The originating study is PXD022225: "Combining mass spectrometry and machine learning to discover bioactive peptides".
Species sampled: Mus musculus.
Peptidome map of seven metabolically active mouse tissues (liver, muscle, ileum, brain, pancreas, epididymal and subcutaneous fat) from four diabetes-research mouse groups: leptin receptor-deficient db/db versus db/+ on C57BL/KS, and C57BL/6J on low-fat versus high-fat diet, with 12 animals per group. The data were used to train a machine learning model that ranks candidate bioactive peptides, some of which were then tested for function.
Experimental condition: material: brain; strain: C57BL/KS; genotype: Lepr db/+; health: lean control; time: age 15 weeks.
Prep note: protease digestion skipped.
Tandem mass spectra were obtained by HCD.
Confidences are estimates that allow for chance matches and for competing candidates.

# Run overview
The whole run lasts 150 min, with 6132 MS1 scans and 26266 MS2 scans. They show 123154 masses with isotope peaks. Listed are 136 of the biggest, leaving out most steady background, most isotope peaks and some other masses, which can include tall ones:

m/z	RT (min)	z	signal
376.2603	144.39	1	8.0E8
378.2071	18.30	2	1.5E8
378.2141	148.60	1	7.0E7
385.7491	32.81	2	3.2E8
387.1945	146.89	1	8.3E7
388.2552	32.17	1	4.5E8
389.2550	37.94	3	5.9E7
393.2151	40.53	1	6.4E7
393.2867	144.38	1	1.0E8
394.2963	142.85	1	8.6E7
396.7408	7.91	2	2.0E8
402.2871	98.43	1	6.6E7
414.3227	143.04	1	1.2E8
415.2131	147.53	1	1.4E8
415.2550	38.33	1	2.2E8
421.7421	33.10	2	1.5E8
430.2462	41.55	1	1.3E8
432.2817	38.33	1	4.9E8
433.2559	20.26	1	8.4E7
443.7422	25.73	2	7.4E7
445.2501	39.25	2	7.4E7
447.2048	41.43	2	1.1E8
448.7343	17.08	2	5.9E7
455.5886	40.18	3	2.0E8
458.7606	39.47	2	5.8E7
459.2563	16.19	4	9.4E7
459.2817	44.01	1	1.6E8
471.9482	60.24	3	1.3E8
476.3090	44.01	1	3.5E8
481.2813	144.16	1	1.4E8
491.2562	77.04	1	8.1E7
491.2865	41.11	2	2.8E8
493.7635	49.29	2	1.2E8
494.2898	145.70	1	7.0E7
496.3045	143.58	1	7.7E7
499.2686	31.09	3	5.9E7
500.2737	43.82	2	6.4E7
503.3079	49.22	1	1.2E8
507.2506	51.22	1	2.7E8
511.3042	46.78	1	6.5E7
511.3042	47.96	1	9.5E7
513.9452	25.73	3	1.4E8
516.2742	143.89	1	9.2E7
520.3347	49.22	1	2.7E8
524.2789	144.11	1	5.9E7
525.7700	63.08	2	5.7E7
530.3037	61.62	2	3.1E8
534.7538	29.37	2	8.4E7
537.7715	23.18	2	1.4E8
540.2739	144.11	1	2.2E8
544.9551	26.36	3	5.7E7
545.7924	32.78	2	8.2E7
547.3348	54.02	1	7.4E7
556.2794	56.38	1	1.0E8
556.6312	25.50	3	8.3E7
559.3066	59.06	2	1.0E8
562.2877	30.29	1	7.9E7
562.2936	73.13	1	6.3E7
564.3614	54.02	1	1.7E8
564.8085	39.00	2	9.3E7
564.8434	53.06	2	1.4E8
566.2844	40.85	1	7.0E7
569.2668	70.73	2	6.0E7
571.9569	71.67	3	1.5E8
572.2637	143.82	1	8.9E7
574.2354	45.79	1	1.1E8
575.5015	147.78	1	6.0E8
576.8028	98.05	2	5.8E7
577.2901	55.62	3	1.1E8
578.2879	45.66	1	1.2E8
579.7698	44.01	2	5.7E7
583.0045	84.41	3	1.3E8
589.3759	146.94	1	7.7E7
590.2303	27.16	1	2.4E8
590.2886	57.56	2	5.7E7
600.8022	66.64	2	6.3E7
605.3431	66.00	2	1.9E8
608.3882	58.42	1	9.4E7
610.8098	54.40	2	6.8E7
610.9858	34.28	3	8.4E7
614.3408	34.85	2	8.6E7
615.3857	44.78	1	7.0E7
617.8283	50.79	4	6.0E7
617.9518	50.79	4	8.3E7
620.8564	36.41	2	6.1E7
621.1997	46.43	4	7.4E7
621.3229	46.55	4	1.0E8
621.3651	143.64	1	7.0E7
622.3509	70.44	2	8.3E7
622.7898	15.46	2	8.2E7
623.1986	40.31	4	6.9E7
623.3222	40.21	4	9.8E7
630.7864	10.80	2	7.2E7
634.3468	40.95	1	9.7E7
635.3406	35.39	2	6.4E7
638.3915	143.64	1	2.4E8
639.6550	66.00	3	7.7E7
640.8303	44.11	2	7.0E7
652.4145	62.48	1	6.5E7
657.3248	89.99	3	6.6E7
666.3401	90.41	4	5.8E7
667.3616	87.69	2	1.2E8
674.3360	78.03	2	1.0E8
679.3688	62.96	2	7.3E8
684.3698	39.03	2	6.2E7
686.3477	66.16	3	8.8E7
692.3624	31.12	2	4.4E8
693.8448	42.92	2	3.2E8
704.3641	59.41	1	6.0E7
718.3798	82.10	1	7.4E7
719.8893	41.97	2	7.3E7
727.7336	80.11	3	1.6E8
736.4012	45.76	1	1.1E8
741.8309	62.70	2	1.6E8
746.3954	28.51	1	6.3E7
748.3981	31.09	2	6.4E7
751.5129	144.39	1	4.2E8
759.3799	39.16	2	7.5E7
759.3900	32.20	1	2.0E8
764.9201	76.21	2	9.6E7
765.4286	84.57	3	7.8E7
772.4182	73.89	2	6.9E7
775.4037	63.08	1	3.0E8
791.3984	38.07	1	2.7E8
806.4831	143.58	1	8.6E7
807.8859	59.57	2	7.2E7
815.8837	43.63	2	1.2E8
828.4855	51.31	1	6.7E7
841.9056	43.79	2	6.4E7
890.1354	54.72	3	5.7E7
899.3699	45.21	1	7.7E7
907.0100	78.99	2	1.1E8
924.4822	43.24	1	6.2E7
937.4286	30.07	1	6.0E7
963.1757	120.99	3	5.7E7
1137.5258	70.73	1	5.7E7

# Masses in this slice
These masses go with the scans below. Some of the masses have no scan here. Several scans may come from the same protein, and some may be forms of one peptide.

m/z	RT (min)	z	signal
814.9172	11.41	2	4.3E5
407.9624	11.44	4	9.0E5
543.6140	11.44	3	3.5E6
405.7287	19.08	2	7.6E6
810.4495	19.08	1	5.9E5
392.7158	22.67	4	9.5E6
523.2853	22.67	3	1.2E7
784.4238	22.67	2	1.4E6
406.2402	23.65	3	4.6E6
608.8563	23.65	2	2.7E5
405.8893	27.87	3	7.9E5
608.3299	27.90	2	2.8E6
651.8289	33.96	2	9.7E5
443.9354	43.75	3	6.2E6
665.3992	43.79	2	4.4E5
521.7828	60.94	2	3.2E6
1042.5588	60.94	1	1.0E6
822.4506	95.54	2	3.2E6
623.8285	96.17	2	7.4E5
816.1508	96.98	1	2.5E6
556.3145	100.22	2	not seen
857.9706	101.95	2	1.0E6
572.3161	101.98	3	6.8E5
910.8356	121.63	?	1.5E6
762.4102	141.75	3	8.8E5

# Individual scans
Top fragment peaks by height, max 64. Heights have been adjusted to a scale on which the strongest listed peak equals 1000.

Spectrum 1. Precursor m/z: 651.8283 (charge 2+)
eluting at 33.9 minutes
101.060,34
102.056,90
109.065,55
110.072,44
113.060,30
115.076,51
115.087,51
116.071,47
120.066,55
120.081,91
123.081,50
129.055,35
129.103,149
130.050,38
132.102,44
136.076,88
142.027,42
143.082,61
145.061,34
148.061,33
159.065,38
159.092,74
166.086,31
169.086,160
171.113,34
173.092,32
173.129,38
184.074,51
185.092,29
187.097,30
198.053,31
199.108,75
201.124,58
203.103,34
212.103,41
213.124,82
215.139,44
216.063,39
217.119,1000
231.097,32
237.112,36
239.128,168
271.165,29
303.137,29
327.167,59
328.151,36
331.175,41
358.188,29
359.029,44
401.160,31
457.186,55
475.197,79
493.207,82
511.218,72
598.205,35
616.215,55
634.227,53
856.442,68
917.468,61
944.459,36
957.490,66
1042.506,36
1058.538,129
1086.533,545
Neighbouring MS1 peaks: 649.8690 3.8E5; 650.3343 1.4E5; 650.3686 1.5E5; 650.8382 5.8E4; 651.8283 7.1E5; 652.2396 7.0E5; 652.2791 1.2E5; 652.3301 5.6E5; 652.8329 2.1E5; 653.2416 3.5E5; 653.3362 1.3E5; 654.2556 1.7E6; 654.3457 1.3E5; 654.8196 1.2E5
Peak identities: y1-H2O 102.056 | a2 115.087 | y1 120.066 | b2 143.082 | Imm-W 159.092 | int(VT-CO) 173.129 | y2-H2O 199.108 | int(VT) 201.124 | int(TE-CO) 203.103 | y2 217.119 | int(TE) 231.097 | y3-H2O 328.151 | b9 856.442 | y9 917.468 | b10 957.490 | a11 1058.538 | b11 1086.533
Peptide: AAGWGRTGVTEPT, 99%

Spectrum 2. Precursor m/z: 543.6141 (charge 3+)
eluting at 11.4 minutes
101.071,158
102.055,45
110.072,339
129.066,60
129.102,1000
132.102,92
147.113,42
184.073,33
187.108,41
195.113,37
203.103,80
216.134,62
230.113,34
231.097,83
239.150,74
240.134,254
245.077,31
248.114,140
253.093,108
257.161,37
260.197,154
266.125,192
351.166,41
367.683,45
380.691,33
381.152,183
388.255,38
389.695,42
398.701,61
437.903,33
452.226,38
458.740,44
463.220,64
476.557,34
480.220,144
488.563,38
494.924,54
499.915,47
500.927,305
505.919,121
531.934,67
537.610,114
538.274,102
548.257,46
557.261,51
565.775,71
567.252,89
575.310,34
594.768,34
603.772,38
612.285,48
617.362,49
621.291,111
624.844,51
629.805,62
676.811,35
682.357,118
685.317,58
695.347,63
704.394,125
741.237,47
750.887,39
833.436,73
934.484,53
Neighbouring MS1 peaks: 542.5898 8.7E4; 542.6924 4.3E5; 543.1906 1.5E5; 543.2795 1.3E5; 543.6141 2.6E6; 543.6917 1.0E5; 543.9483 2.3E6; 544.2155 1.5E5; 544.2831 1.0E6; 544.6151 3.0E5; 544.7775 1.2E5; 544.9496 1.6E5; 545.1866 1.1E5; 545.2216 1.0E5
Peak identities: a2 101.071 | Imm-E 102.055 | Imm-H 110.072 | b2 129.066 | y1 132.102 | int(VS) 187.108 | int(TE-CO) 203.103 | int(SK) 216.134 | int(TQ) 230.113 | int(TE) 231.097 | b3-H2O 248.114 | int(HD) 253.093 | int(QK) 257.161 | y2 260.197 | b3 266.125 | b4 381.152 | y3 388.255 | b8-H2O++ 389.695 | b8++ 398.701 | a5 452.226 | y8-H2O++ 458.740 | b9++ 463.220 | b5 480.220 | y13+++ 500.927 | p-H2O+++ 537.610 | b11-H2O++ 548.257 | b11++ 557.261 | b6 567.252 | y10++ 575.310 | b12-H2O++ 612.285 | y5 617.362 | b12++ 621.291 | y11++ 624.844 | b13-NH3++ 676.811 | y12++ 682.357 | b13++ 685.317 | b7 695.347 | y6 704.394 | y13++ 750.887 | y7 833.436 | y8 934.484
Peptide: GAHDVSKTESTQQKI, 99%

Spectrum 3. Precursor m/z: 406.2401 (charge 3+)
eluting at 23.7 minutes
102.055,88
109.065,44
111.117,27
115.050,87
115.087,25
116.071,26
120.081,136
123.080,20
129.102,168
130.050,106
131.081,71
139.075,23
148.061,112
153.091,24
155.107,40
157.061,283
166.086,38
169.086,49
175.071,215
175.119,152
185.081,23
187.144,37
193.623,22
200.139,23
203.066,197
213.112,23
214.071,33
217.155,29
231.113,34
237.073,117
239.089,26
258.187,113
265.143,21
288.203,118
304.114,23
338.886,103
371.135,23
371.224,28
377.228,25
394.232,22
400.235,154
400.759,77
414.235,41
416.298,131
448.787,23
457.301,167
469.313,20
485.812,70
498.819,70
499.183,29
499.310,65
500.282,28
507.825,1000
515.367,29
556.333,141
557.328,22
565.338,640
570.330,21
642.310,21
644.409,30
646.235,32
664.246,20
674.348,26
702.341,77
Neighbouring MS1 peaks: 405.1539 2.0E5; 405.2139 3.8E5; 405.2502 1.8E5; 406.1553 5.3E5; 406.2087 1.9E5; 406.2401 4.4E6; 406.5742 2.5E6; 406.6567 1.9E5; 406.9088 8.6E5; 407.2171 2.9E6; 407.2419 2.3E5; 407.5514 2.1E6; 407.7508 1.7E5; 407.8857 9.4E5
Peak identities: Imm-E 102.055 | a2 175.071 | y1 175.119 | y3-NH3++ 200.139 | b2 203.066 | y4++ 258.187 | y2 288.203 | b3 304.114 | y8+++ 338.886 | y9+++ 377.228 | p-H2O+++ 400.235 | y6++ 400.759 | y3 416.298 | y7-NH3++ 448.787 | y7++ 457.301 | y8-H2O++ 498.819 | y8-NH3++ 499.310 | int(TLRE) 500.282 | y8++ 507.825 | y4 515.367 | y9-H2O++ 556.333 | y9++ 565.338 | y5 644.409 | a6 674.348 | b6 702.341
Peptide: SDTLREVKLR, 99%

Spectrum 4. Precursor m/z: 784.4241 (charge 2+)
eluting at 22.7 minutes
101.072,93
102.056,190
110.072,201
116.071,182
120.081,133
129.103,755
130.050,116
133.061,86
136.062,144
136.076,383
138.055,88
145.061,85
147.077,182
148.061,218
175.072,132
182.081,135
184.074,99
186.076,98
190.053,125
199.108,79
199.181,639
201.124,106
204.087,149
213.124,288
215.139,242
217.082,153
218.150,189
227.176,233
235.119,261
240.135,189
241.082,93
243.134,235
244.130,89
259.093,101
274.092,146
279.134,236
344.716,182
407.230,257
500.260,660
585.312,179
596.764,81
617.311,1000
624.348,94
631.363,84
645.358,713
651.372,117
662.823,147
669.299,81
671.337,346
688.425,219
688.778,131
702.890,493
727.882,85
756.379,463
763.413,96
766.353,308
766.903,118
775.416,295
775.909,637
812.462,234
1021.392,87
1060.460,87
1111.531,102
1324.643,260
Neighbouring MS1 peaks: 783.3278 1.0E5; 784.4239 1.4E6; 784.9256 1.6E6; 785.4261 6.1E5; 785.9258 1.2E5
Peak identities: Imm-E 102.056 | Imm-H 110.072 | Imm-Y 136.076 | y1 182.081 | a2 199.181 | b2 227.176 | y2 279.134 | y8++ 500.260 | b12++ 645.358 | y12-NH3++ 662.823 | y12++ 671.337 | y13++ 727.882 | y6 756.379 | p-H2O++ 775.416 | p-NH3++ 775.909 | b8 812.462 | y9-NH3 1111.531 | y12-NH3 1324.643
Peptide: IIGGVESRPHSRPY, 90%

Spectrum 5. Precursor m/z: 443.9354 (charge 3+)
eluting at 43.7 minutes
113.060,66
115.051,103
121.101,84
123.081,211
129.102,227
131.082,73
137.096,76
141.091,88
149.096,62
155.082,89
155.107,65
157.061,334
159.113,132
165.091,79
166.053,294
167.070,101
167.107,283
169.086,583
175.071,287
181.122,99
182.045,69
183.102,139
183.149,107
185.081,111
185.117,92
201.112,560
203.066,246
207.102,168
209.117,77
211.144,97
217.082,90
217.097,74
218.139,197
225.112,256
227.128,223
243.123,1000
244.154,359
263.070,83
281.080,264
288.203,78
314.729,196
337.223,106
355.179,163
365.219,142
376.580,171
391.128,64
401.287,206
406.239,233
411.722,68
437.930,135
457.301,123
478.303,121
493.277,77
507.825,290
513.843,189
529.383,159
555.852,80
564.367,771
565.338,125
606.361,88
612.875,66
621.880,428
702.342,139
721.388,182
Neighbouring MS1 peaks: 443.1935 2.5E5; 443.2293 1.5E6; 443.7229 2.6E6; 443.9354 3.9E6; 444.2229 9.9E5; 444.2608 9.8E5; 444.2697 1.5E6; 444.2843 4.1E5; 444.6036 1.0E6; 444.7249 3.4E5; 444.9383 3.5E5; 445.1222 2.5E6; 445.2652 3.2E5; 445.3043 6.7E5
Compared with scan 3, the neutral mass is about 113.09 Da heavier. Recurring here: that scan's b2 and b6. Shifted by that mass, divided by the ion's charge: scan 3's y1 to 288.203 (y2 here), y2 to 401.287 (y3 here), y3 to 529.383 (y4 here), y4++ to 314.729 (y5++ here), y6++ to 457.301 (y7++ here).
Peak identities: a2 175.071 | b2 203.066 | y2 288.203 | y5++ 314.729 | y9+++ 376.580 | y3 401.287 | p-H2O+++ 437.930 | y7++ 457.301 | y8++ 513.843 | y4 529.383 | y9-NH3++ 555.852 | y9++ 564.367 | y10-H2O++ 612.875 | y10++ 621.880 | b6 702.342
Peptide: SDTLREVKLRI, 99%

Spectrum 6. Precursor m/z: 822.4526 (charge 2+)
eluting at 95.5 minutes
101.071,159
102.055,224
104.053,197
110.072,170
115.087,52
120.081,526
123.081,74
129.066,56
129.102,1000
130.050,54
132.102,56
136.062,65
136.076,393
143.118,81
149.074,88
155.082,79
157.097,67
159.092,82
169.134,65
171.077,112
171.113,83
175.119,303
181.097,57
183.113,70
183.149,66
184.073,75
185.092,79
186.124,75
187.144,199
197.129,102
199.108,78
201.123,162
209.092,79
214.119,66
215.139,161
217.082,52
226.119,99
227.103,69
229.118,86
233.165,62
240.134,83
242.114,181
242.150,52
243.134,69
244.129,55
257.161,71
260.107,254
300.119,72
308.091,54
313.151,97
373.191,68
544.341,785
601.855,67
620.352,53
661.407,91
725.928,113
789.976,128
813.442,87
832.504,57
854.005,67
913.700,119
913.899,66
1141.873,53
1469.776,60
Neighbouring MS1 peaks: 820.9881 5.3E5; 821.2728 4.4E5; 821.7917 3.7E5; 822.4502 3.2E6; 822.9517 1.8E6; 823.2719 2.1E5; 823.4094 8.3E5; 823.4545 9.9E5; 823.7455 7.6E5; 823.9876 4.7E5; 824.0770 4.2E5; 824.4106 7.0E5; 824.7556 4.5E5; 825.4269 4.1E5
Peak identities: Imm-E 102.055 | Imm-F 120.081 | b2 171.077 | y1 175.119 | a3 214.119 | b3 242.114 | int(AAV) 242.150 | y2-NH3 257.161 | b4 313.151 | y10++ 544.341 | y11++ 601.855 | y6 620.352 | p-H2O++ 813.442 | y8 832.504 | b15 1469.776
Peptide: [Acetyl]-AGAAEDVRVLFGAAVR, 99%

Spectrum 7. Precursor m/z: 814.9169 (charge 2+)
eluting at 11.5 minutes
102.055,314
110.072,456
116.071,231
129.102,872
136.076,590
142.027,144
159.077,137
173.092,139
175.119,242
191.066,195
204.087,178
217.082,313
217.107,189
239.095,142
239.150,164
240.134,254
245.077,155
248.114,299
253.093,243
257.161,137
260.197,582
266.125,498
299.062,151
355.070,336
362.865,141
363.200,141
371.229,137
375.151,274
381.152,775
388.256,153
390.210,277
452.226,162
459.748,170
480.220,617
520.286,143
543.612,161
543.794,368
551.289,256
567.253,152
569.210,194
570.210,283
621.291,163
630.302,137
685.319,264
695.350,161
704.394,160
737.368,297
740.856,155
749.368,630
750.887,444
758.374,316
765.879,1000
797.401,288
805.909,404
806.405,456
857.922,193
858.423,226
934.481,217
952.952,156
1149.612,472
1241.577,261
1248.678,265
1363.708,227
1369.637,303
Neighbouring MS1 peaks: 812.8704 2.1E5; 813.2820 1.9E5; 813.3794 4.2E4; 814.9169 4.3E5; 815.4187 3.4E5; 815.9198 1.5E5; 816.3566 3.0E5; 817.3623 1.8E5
The same neutral mass as scan 2, in a different charge state and at about the same time. The peaks in common include that scan's b7, b12++, b13++, y2, y3, y6, y8 and y13++.
Peak identities: Imm-E 102.055 | Imm-H 110.072 | int(ES) 217.082 | b3-H2O 248.114 | int(HD) 253.093 | int(QK) 257.161 | y2 260.197 | b3 266.125 | y3-NH3 371.229 | b4 381.152 | y3 388.256 | a5 452.226 | b5 480.220 | b6 567.253 | b12++ 621.291 | b13++ 685.319 | b7 695.350 | y6 704.394 | b14-NH3++ 740.856 | b14++ 749.368 | y13++ 750.887 | p-H2O++ 805.909 | p-NH3++ 806.405 | y8 934.481 | y10 1149.612 | b12 1241.577 | y11 1248.678 | y12 1363.708 | b13 1369.637
Peptide: GAHDVSKTESTQQKI, 99%

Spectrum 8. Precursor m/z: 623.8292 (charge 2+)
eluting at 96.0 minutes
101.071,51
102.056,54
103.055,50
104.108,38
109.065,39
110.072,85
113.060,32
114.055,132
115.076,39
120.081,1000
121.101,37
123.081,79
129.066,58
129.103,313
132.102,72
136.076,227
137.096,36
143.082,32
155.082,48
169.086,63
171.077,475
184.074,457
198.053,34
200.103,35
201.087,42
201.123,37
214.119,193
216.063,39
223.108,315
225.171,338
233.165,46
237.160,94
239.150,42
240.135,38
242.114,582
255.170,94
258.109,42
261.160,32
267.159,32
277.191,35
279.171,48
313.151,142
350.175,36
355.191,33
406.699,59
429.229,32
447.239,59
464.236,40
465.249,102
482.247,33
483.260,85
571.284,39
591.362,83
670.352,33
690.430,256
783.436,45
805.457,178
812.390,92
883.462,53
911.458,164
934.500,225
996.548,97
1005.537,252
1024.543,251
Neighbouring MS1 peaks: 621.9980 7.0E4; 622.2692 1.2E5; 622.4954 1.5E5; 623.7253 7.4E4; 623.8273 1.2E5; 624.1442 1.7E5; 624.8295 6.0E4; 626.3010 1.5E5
Relative to scan 6, this peptide measures about 397.25 Da lighter. The peaks in common include scan 6's b2, b3 and b4. Moved by the same mass: that scan's y6 to 223.108 (y2 here).
Peak identities: int(GA-CO) 101.071 | Imm-E 102.056 | b1 114.055 | Imm-F 120.081 | int(GA) 129.066 | a2 143.082 | b2 171.077 | int(GAA) 200.103 | int(AE) 201.087 | a3 214.119 | y2 223.108 | int(LF-CO) 233.165 | b3 242.114 | int(LF) 261.160 | b4 313.151 | b8++ 406.699 | y5 591.362 | y6 690.430 | y7 805.457 | b8 812.390 | a9 883.462 | b9 911.458 | y8 934.500 | a10 996.548 | y9 1005.537 | b10 1024.543
Peptide: [Acetyl]-AGAAEDVRVLFG, 99%

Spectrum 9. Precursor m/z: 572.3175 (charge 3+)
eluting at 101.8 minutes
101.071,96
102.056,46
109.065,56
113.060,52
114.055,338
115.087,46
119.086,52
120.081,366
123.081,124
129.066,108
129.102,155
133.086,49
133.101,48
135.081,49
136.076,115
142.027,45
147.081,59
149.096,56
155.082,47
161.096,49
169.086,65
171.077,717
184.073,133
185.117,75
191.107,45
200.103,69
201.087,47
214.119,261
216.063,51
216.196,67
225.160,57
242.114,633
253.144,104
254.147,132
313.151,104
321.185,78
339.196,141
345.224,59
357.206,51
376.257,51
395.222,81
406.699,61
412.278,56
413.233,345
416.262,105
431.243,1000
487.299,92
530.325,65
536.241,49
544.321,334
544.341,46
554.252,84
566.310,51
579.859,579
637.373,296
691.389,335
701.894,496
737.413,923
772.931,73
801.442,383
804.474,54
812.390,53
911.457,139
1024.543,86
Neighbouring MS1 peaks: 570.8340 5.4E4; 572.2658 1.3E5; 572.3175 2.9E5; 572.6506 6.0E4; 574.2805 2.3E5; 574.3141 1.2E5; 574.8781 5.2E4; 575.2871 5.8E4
Compared with scan 6, the neutral mass is about 71.04 Da heavier. The peaks in common include that scan's b2, b3 and b4. Moved by the same mass, divided by the ion's charge: that scan's y6 to 691.389 (y7 here), y10++ to 579.859 (y11++ here), y11++ to 637.373 (y12++ here).
Peak identities: int(GA-CO) 101.071 | Imm-E 102.056 | b1 114.055 | Imm-F 120.081 | int(GA) 129.066 | b2 171.077 | int(GAA) 200.103 | int(AE) 201.087 | a3 214.119 | b3 242.114 | b4 313.151 | y3 345.224 | b8++ 406.699 | y4 416.262 | y5 487.299 | y10++ 530.325 | y6 544.321 | p-H2O+++ 566.310 | y11++ 579.859 | y12++ 637.373 | y7 691.389 | y13++ 701.894 | y14++ 737.413 | y15++ 772.931 | y16++ 801.442 | y8 804.474 | b8 812.390 | b9 911.457 | b10 1024.543
Peptide: [Acetyl]-AGAAEDVRVLFGAAVRA, 99%

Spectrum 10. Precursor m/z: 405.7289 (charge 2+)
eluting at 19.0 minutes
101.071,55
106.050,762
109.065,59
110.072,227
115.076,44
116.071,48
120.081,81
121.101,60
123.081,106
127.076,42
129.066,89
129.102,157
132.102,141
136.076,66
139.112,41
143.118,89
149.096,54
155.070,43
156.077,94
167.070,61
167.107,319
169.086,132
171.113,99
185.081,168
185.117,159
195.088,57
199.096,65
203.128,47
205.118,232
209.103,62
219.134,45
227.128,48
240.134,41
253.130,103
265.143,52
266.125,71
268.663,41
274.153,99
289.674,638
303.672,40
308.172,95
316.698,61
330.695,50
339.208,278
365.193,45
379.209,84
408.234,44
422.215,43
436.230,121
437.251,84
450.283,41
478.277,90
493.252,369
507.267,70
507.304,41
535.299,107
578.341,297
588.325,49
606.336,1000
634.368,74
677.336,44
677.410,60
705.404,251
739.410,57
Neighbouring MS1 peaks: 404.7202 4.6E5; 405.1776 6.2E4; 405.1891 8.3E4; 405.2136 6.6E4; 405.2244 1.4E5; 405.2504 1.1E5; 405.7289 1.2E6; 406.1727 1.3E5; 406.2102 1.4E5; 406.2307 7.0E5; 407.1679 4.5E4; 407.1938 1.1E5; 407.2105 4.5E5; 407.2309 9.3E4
Peak identities: a2 101.071 | y1 106.050 | Imm-H 110.072 | b2 129.066 | y2 205.118 | int(AHG) 266.125 | b7++ 303.672 | int(VAH) 308.172 | int(GVAH) 365.193 | int(AHGI) 379.209 | a5 408.234 | b5 436.230 | b6 493.252 | a7 578.341 | b7-H2O 588.325 | b7 606.336 | a8 677.410 | b8 705.404 | y8 739.410
Peptide: AGVAHGIVS, 98%

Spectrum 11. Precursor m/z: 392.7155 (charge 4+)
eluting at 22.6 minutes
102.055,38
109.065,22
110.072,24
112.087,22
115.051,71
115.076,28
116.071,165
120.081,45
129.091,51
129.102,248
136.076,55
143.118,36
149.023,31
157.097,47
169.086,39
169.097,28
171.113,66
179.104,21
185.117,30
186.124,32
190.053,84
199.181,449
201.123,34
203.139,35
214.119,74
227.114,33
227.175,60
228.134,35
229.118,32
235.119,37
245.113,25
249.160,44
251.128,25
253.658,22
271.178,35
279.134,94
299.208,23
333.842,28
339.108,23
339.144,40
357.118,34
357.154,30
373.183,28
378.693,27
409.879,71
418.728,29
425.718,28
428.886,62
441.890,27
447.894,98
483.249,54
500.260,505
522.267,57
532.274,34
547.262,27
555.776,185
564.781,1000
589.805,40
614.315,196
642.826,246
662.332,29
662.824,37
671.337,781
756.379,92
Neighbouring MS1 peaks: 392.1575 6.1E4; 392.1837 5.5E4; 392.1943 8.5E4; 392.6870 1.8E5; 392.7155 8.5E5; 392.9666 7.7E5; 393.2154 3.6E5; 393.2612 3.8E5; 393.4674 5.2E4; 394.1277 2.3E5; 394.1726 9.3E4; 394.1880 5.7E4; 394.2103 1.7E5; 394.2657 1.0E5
The same neutral mass as scan 4, at another charge and at about the same time. Shared peaks include that scan's b2, y2, y6, y8++ and y12++.
Peak identities: Imm-E 102.055 | Imm-H 110.072 | Imm-R-NH3 112.087 | int(GG) 115.051 | int(GV-CO) 129.102 | Imm-Y 136.076 | int(IG-CO) 143.118 | int(GV) 157.097 | int(IG) 171.113 | a2 199.181 | int(VE-CO) 201.123 | int(GGV) 214.119 | b2 227.175 | int(IGG) 228.134 | int(VE) 229.118 | int(PH) 235.119 | y2 279.134 | y8+++ 333.842 | int(ESR) 373.183 | y6++ 378.693 | y10+++ 409.879 | y11+++ 428.886 | y12+++ 447.894 | y8++ 500.260 | y4 522.267 | y9-H2O++ 555.776 | y9++ 564.781 | y10++ 614.315 | y11++ 642.826 | y12-H2O++ 662.332 | y12-NH3++ 662.824 | y12++ 671.337 | y6 756.379
Peptide: IIGGVESRPHSRPY, 99%

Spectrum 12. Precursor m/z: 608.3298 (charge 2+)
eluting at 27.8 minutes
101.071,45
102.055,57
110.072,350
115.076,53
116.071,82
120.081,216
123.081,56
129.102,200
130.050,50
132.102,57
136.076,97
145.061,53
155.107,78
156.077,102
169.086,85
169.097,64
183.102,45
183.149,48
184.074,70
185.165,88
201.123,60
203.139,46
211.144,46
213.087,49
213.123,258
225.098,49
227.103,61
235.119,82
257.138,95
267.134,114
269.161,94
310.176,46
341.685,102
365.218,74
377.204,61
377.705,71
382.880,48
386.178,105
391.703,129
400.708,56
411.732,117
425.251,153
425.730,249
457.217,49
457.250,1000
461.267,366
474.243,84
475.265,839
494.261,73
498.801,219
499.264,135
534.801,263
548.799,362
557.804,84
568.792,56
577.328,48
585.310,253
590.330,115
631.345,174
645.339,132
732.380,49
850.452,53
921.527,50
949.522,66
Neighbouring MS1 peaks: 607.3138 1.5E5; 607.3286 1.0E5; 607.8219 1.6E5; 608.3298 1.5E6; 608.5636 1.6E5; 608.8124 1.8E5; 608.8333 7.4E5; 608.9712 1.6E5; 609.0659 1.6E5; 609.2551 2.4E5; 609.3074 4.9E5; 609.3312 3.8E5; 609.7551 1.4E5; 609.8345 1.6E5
Peak identities: y1-H2O 102.055 | Imm-F 120.081 | y2 267.134 | b7++ 341.685 | int(PPAV) 365.218 | b4 386.178 | b9++ 425.730 | b5 457.217 | b10++ 475.265 | b11++ 548.799 | b6 585.310 | y6 631.345 | b9 850.452 | a10 921.527 | b10 949.522
Peptide: GRGDAKPPAVFT, 99%

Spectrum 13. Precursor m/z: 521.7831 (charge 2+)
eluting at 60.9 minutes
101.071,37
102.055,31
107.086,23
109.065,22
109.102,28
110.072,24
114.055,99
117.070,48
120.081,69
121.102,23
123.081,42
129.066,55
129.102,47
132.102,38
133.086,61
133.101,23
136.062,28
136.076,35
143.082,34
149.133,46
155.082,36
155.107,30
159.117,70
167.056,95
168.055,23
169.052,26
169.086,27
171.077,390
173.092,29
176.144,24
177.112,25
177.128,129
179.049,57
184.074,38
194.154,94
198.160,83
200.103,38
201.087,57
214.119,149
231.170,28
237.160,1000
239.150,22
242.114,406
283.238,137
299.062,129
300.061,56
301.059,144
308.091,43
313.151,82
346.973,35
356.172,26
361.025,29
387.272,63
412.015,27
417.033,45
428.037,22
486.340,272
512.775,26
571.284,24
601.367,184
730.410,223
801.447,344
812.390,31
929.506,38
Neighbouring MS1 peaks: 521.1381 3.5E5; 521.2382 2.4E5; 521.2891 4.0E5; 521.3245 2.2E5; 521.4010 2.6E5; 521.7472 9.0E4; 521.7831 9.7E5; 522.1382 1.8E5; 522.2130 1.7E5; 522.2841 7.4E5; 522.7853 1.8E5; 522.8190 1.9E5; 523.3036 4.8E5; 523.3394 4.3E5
Compared with scan 8, this peptide measures about 204.09 Da lighter. The peaks in common include that scan's b1, b2, b3, b4 and b8. Moved by the same mass: scan 8's y5 to 387.272 (y3 here), y6 to 486.340 (y4 here), y7 to 601.367 (y5 here), y8 to 730.410 (y6 here), y9 to 801.447 (y7 here).
Peak identities: int(GA-CO) 101.071 | Imm-E 102.055 | b1 114.055 | int(GA) 129.066 | y1 132.102 | a2 143.082 | b2 171.077 | int(AE-CO) 173.092 | int(GAA) 200.103 | int(AE) 201.087 | a3 214.119 | y2 231.170 | b3 242.114 | b4 313.151 | y3 387.272 | y4 486.340 | p-H2O++ 512.775 | y5 601.367 | y6 730.410 | y7 801.447 | b8 812.390 | y9 929.506
Peptide: [Acetyl]-AGAAEDVRVL, 99%

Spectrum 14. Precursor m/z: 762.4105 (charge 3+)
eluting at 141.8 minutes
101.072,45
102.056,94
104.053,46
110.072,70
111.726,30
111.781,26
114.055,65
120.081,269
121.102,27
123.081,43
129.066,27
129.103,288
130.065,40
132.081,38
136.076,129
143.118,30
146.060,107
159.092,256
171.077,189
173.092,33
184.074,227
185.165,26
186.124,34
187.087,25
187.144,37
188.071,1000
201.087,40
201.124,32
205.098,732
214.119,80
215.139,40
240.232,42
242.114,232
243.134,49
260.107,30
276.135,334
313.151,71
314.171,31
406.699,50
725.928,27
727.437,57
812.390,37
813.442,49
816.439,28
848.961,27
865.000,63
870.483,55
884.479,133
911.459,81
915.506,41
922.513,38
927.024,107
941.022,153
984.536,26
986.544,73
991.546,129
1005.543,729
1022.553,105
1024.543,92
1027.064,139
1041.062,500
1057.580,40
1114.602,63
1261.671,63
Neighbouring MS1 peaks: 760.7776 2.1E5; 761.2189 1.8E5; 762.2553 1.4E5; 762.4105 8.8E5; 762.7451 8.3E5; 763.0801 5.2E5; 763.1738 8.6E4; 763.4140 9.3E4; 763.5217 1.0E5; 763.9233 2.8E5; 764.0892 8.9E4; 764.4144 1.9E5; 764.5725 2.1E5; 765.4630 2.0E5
Relative to scan 9, the neutral mass is about 570.28 Da heavier. The peaks in common include scan 9's b1, b2, b3, b4, b8, b8++, b9 and b10. Moved by the same mass: scan 9's y3 to 915.506 (y8 here), y4 to 986.544 (y9 here), y5 to 1057.580 (y10 here), y6 to 1114.602 (y11 here), y7 to 1261.671 (y12 here).
Peak identities: int(GA-CO) 101.072 | Imm-E 102.056 | b1 114.055 | Imm-F 120.081 | int(GA) 129.066 | Imm-W 159.092 | b2 171.077 | int(AE-CO) 173.092 | y1-H2O 187.087 | int(AE) 201.087 | y1 205.098 | a3 214.119 | int(LE-CO) 215.139 | b3 242.114 | int(LE) 243.134 | y2 276.135 | b4 313.151 | int(ALE) 314.171 | b8++ 406.699 | b8 812.390 | b16++ 813.442 | y7 816.439 | b17++ 848.961 | y16++ 865.000 | b18++ 884.479 | b9 911.459 | y8 915.506 | y17++ 922.513 | b19++ 941.022 | y9 986.544 | b20++ 1005.543 | y19++ 1022.553 | b10 1024.543 | b21++ 1041.062 | y10 1057.580 | y11 1114.602 | y12 1261.671
Peptide: [Acetyl]-AGAAEDVRVLFGAAVRAALEAW, 99%

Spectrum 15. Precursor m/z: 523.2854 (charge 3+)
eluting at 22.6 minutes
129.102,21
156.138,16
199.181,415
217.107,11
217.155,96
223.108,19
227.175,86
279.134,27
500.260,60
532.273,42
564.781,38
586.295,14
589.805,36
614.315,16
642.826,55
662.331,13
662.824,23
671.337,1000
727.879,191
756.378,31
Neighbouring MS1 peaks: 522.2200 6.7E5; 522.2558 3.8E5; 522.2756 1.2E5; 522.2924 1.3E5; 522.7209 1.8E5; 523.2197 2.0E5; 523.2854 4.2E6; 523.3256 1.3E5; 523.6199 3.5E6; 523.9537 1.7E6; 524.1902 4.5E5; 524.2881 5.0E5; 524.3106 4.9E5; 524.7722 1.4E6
Same neutral mass as scan 4, in a different charge state and at about the same time. Recurring here: scan 4's b2, y2, y6, y8++, y12++ and y13++.
Peak identities: a2 199.181 | b2 227.175 | y2 279.134 | y8++ 500.260 | y9++ 564.781 | y10++ 614.315 | y11++ 642.826 | y12-H2O++ 662.331 | y12-NH3++ 662.824 | y12++ 671.337 | y13++ 727.879 | y6 756.378
Peptide: IIGGVESRPHSRPY, 99%

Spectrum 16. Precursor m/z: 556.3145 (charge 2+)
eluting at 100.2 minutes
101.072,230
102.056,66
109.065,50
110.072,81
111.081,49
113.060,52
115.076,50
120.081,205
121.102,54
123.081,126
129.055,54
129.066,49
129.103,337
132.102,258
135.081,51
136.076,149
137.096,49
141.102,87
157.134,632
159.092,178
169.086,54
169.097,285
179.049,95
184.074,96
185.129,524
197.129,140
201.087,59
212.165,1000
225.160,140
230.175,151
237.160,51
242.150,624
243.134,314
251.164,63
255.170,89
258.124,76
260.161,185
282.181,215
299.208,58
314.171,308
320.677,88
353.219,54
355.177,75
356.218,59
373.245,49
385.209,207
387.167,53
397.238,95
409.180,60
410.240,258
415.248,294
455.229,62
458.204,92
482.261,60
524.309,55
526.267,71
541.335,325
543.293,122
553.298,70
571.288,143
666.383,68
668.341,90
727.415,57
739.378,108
Peak identities: Imm-Q 101.072 | Imm-E 102.056 | y1 132.102 | a2 157.134 | Imm-W 159.092 | b2 185.129 | y2-H2O 242.150 | y2-NH3 243.134 | y2 260.161 | int(PAL) 282.181 | b3 314.171 | int(AWP) 355.177 | y3-NH3 356.218 | y3 373.245 | b4 385.209 | int(EAW) 387.167 | int(PALQ) 410.240 | y5-NH3 524.309 | y5 541.335 | a5 543.293 | b5 571.288 | b6 668.341 | y6 727.415 | b7 739.378
Peptide: ALEAWPALQI, 99%

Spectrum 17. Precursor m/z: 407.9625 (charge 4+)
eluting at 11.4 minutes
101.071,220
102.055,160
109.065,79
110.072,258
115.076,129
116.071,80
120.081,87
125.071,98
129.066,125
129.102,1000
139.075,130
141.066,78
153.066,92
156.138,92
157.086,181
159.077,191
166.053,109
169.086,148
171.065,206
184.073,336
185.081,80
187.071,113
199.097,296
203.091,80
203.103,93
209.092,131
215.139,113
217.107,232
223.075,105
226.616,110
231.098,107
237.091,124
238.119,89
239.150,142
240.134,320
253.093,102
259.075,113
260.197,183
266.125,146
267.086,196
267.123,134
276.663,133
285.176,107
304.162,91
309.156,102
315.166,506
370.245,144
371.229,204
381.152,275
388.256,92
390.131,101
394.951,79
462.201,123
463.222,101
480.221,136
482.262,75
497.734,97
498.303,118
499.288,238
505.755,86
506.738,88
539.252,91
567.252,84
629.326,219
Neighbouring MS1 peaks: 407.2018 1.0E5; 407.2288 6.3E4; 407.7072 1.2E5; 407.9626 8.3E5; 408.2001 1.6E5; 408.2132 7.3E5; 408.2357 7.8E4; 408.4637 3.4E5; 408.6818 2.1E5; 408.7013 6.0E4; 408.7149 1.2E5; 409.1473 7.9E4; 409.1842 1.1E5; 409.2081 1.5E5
Same neutral mass as scan 2, in a different charge state and at about the same time. Shared peaks include scan 2's b2, b3, b4, b5, b6, b9++, y2 and y3.
Peak identities: a2 101.071 | Imm-E 102.055 | Imm-H 110.072 | b2 129.066 | y2 260.197 | b3 266.125 | y3-H2O 370.245 | y3-NH3 371.229 | b4 381.152 | y3 388.256 | b9++ 463.222 | b5 480.221 | b10-H2O++ 497.734 | y4-H2O 498.303 | y4-NH3 499.288 | b10++ 506.738 | b6 567.252
Peptide: GAHDVSKTESTQQKI, 99%

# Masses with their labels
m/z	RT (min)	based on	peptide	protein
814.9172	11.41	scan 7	GAHDVSKTESTQQKI	Mcpt4
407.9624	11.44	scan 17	GAHDVSKTESTQQKI	Mcpt4
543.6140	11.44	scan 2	GAHDVSKTESTQQKI	Mcpt4
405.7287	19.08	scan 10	AGVAHGIVS	Mcpt4 (or a close relative)
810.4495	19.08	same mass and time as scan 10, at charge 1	AGVAHGIVS	Mcpt4 (or a close relative)
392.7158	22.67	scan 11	IIGGVESRPHSRPY	Mcpt4 (or a close relative)
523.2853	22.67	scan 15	IIGGVESRPHSRPY	Mcpt4 (or a close relative)
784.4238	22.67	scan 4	IIGGVESRPHSRPY	Mcpt4 (or a close relative)
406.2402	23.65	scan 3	SDTLREVKLR	Mcpt4
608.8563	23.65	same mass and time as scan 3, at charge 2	SDTLREVKLR	Mcpt4
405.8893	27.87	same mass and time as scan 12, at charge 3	GRGDAKPPAVFT	Mcpt4
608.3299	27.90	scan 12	GRGDAKPPAVFT	Mcpt4
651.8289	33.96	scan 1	AAGWGRTGVTEPT	Mcpt4
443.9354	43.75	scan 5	SDTLREVKLRI	Mcpt4
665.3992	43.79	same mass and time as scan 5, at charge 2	SDTLREVKLRI	Mcpt4
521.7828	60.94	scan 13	[Acetyl]-AGAAEDVRVL	Tsr2
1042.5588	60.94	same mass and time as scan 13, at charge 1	[Acetyl]-AGAAEDVRVL	Tsr2
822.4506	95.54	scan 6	[Acetyl]-AGAAEDVRVLFGAAVR	Tsr2
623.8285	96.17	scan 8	[Acetyl]-AGAAEDVRVLFG	Tsr2
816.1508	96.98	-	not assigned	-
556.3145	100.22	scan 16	ALEAWPALQI	Tsr2
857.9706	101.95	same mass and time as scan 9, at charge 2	[Acetyl]-AGAAEDVRVLFGAAVRA	Tsr2
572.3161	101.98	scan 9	[Acetyl]-AGAAEDVRVLFGAAVRA	Tsr2
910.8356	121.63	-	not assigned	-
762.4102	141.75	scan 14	[Acetyl]-AGAAEDVRVLFGAAVRAALEAW	Tsr2

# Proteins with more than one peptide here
- Scans 1, 2, 3, 4, 5, 7, 10, 11, 12, 15 and 17: 7 peptides of Mast cell protease 4 (Mcpt4, P21812). These scans cover residues 21-34, 76-90, 145-168, 209-217 and 219-230 of its 246 residues. 2 of the peptides could also come from a close relative.
- Scans 6, 8, 9, 13, 14 and 16: 6 peptides of Pre-rRNA-processing protein TSR2 homolog (Tsr2, Q8C8T8). These scans cover residues 2-28 of its 191 residues.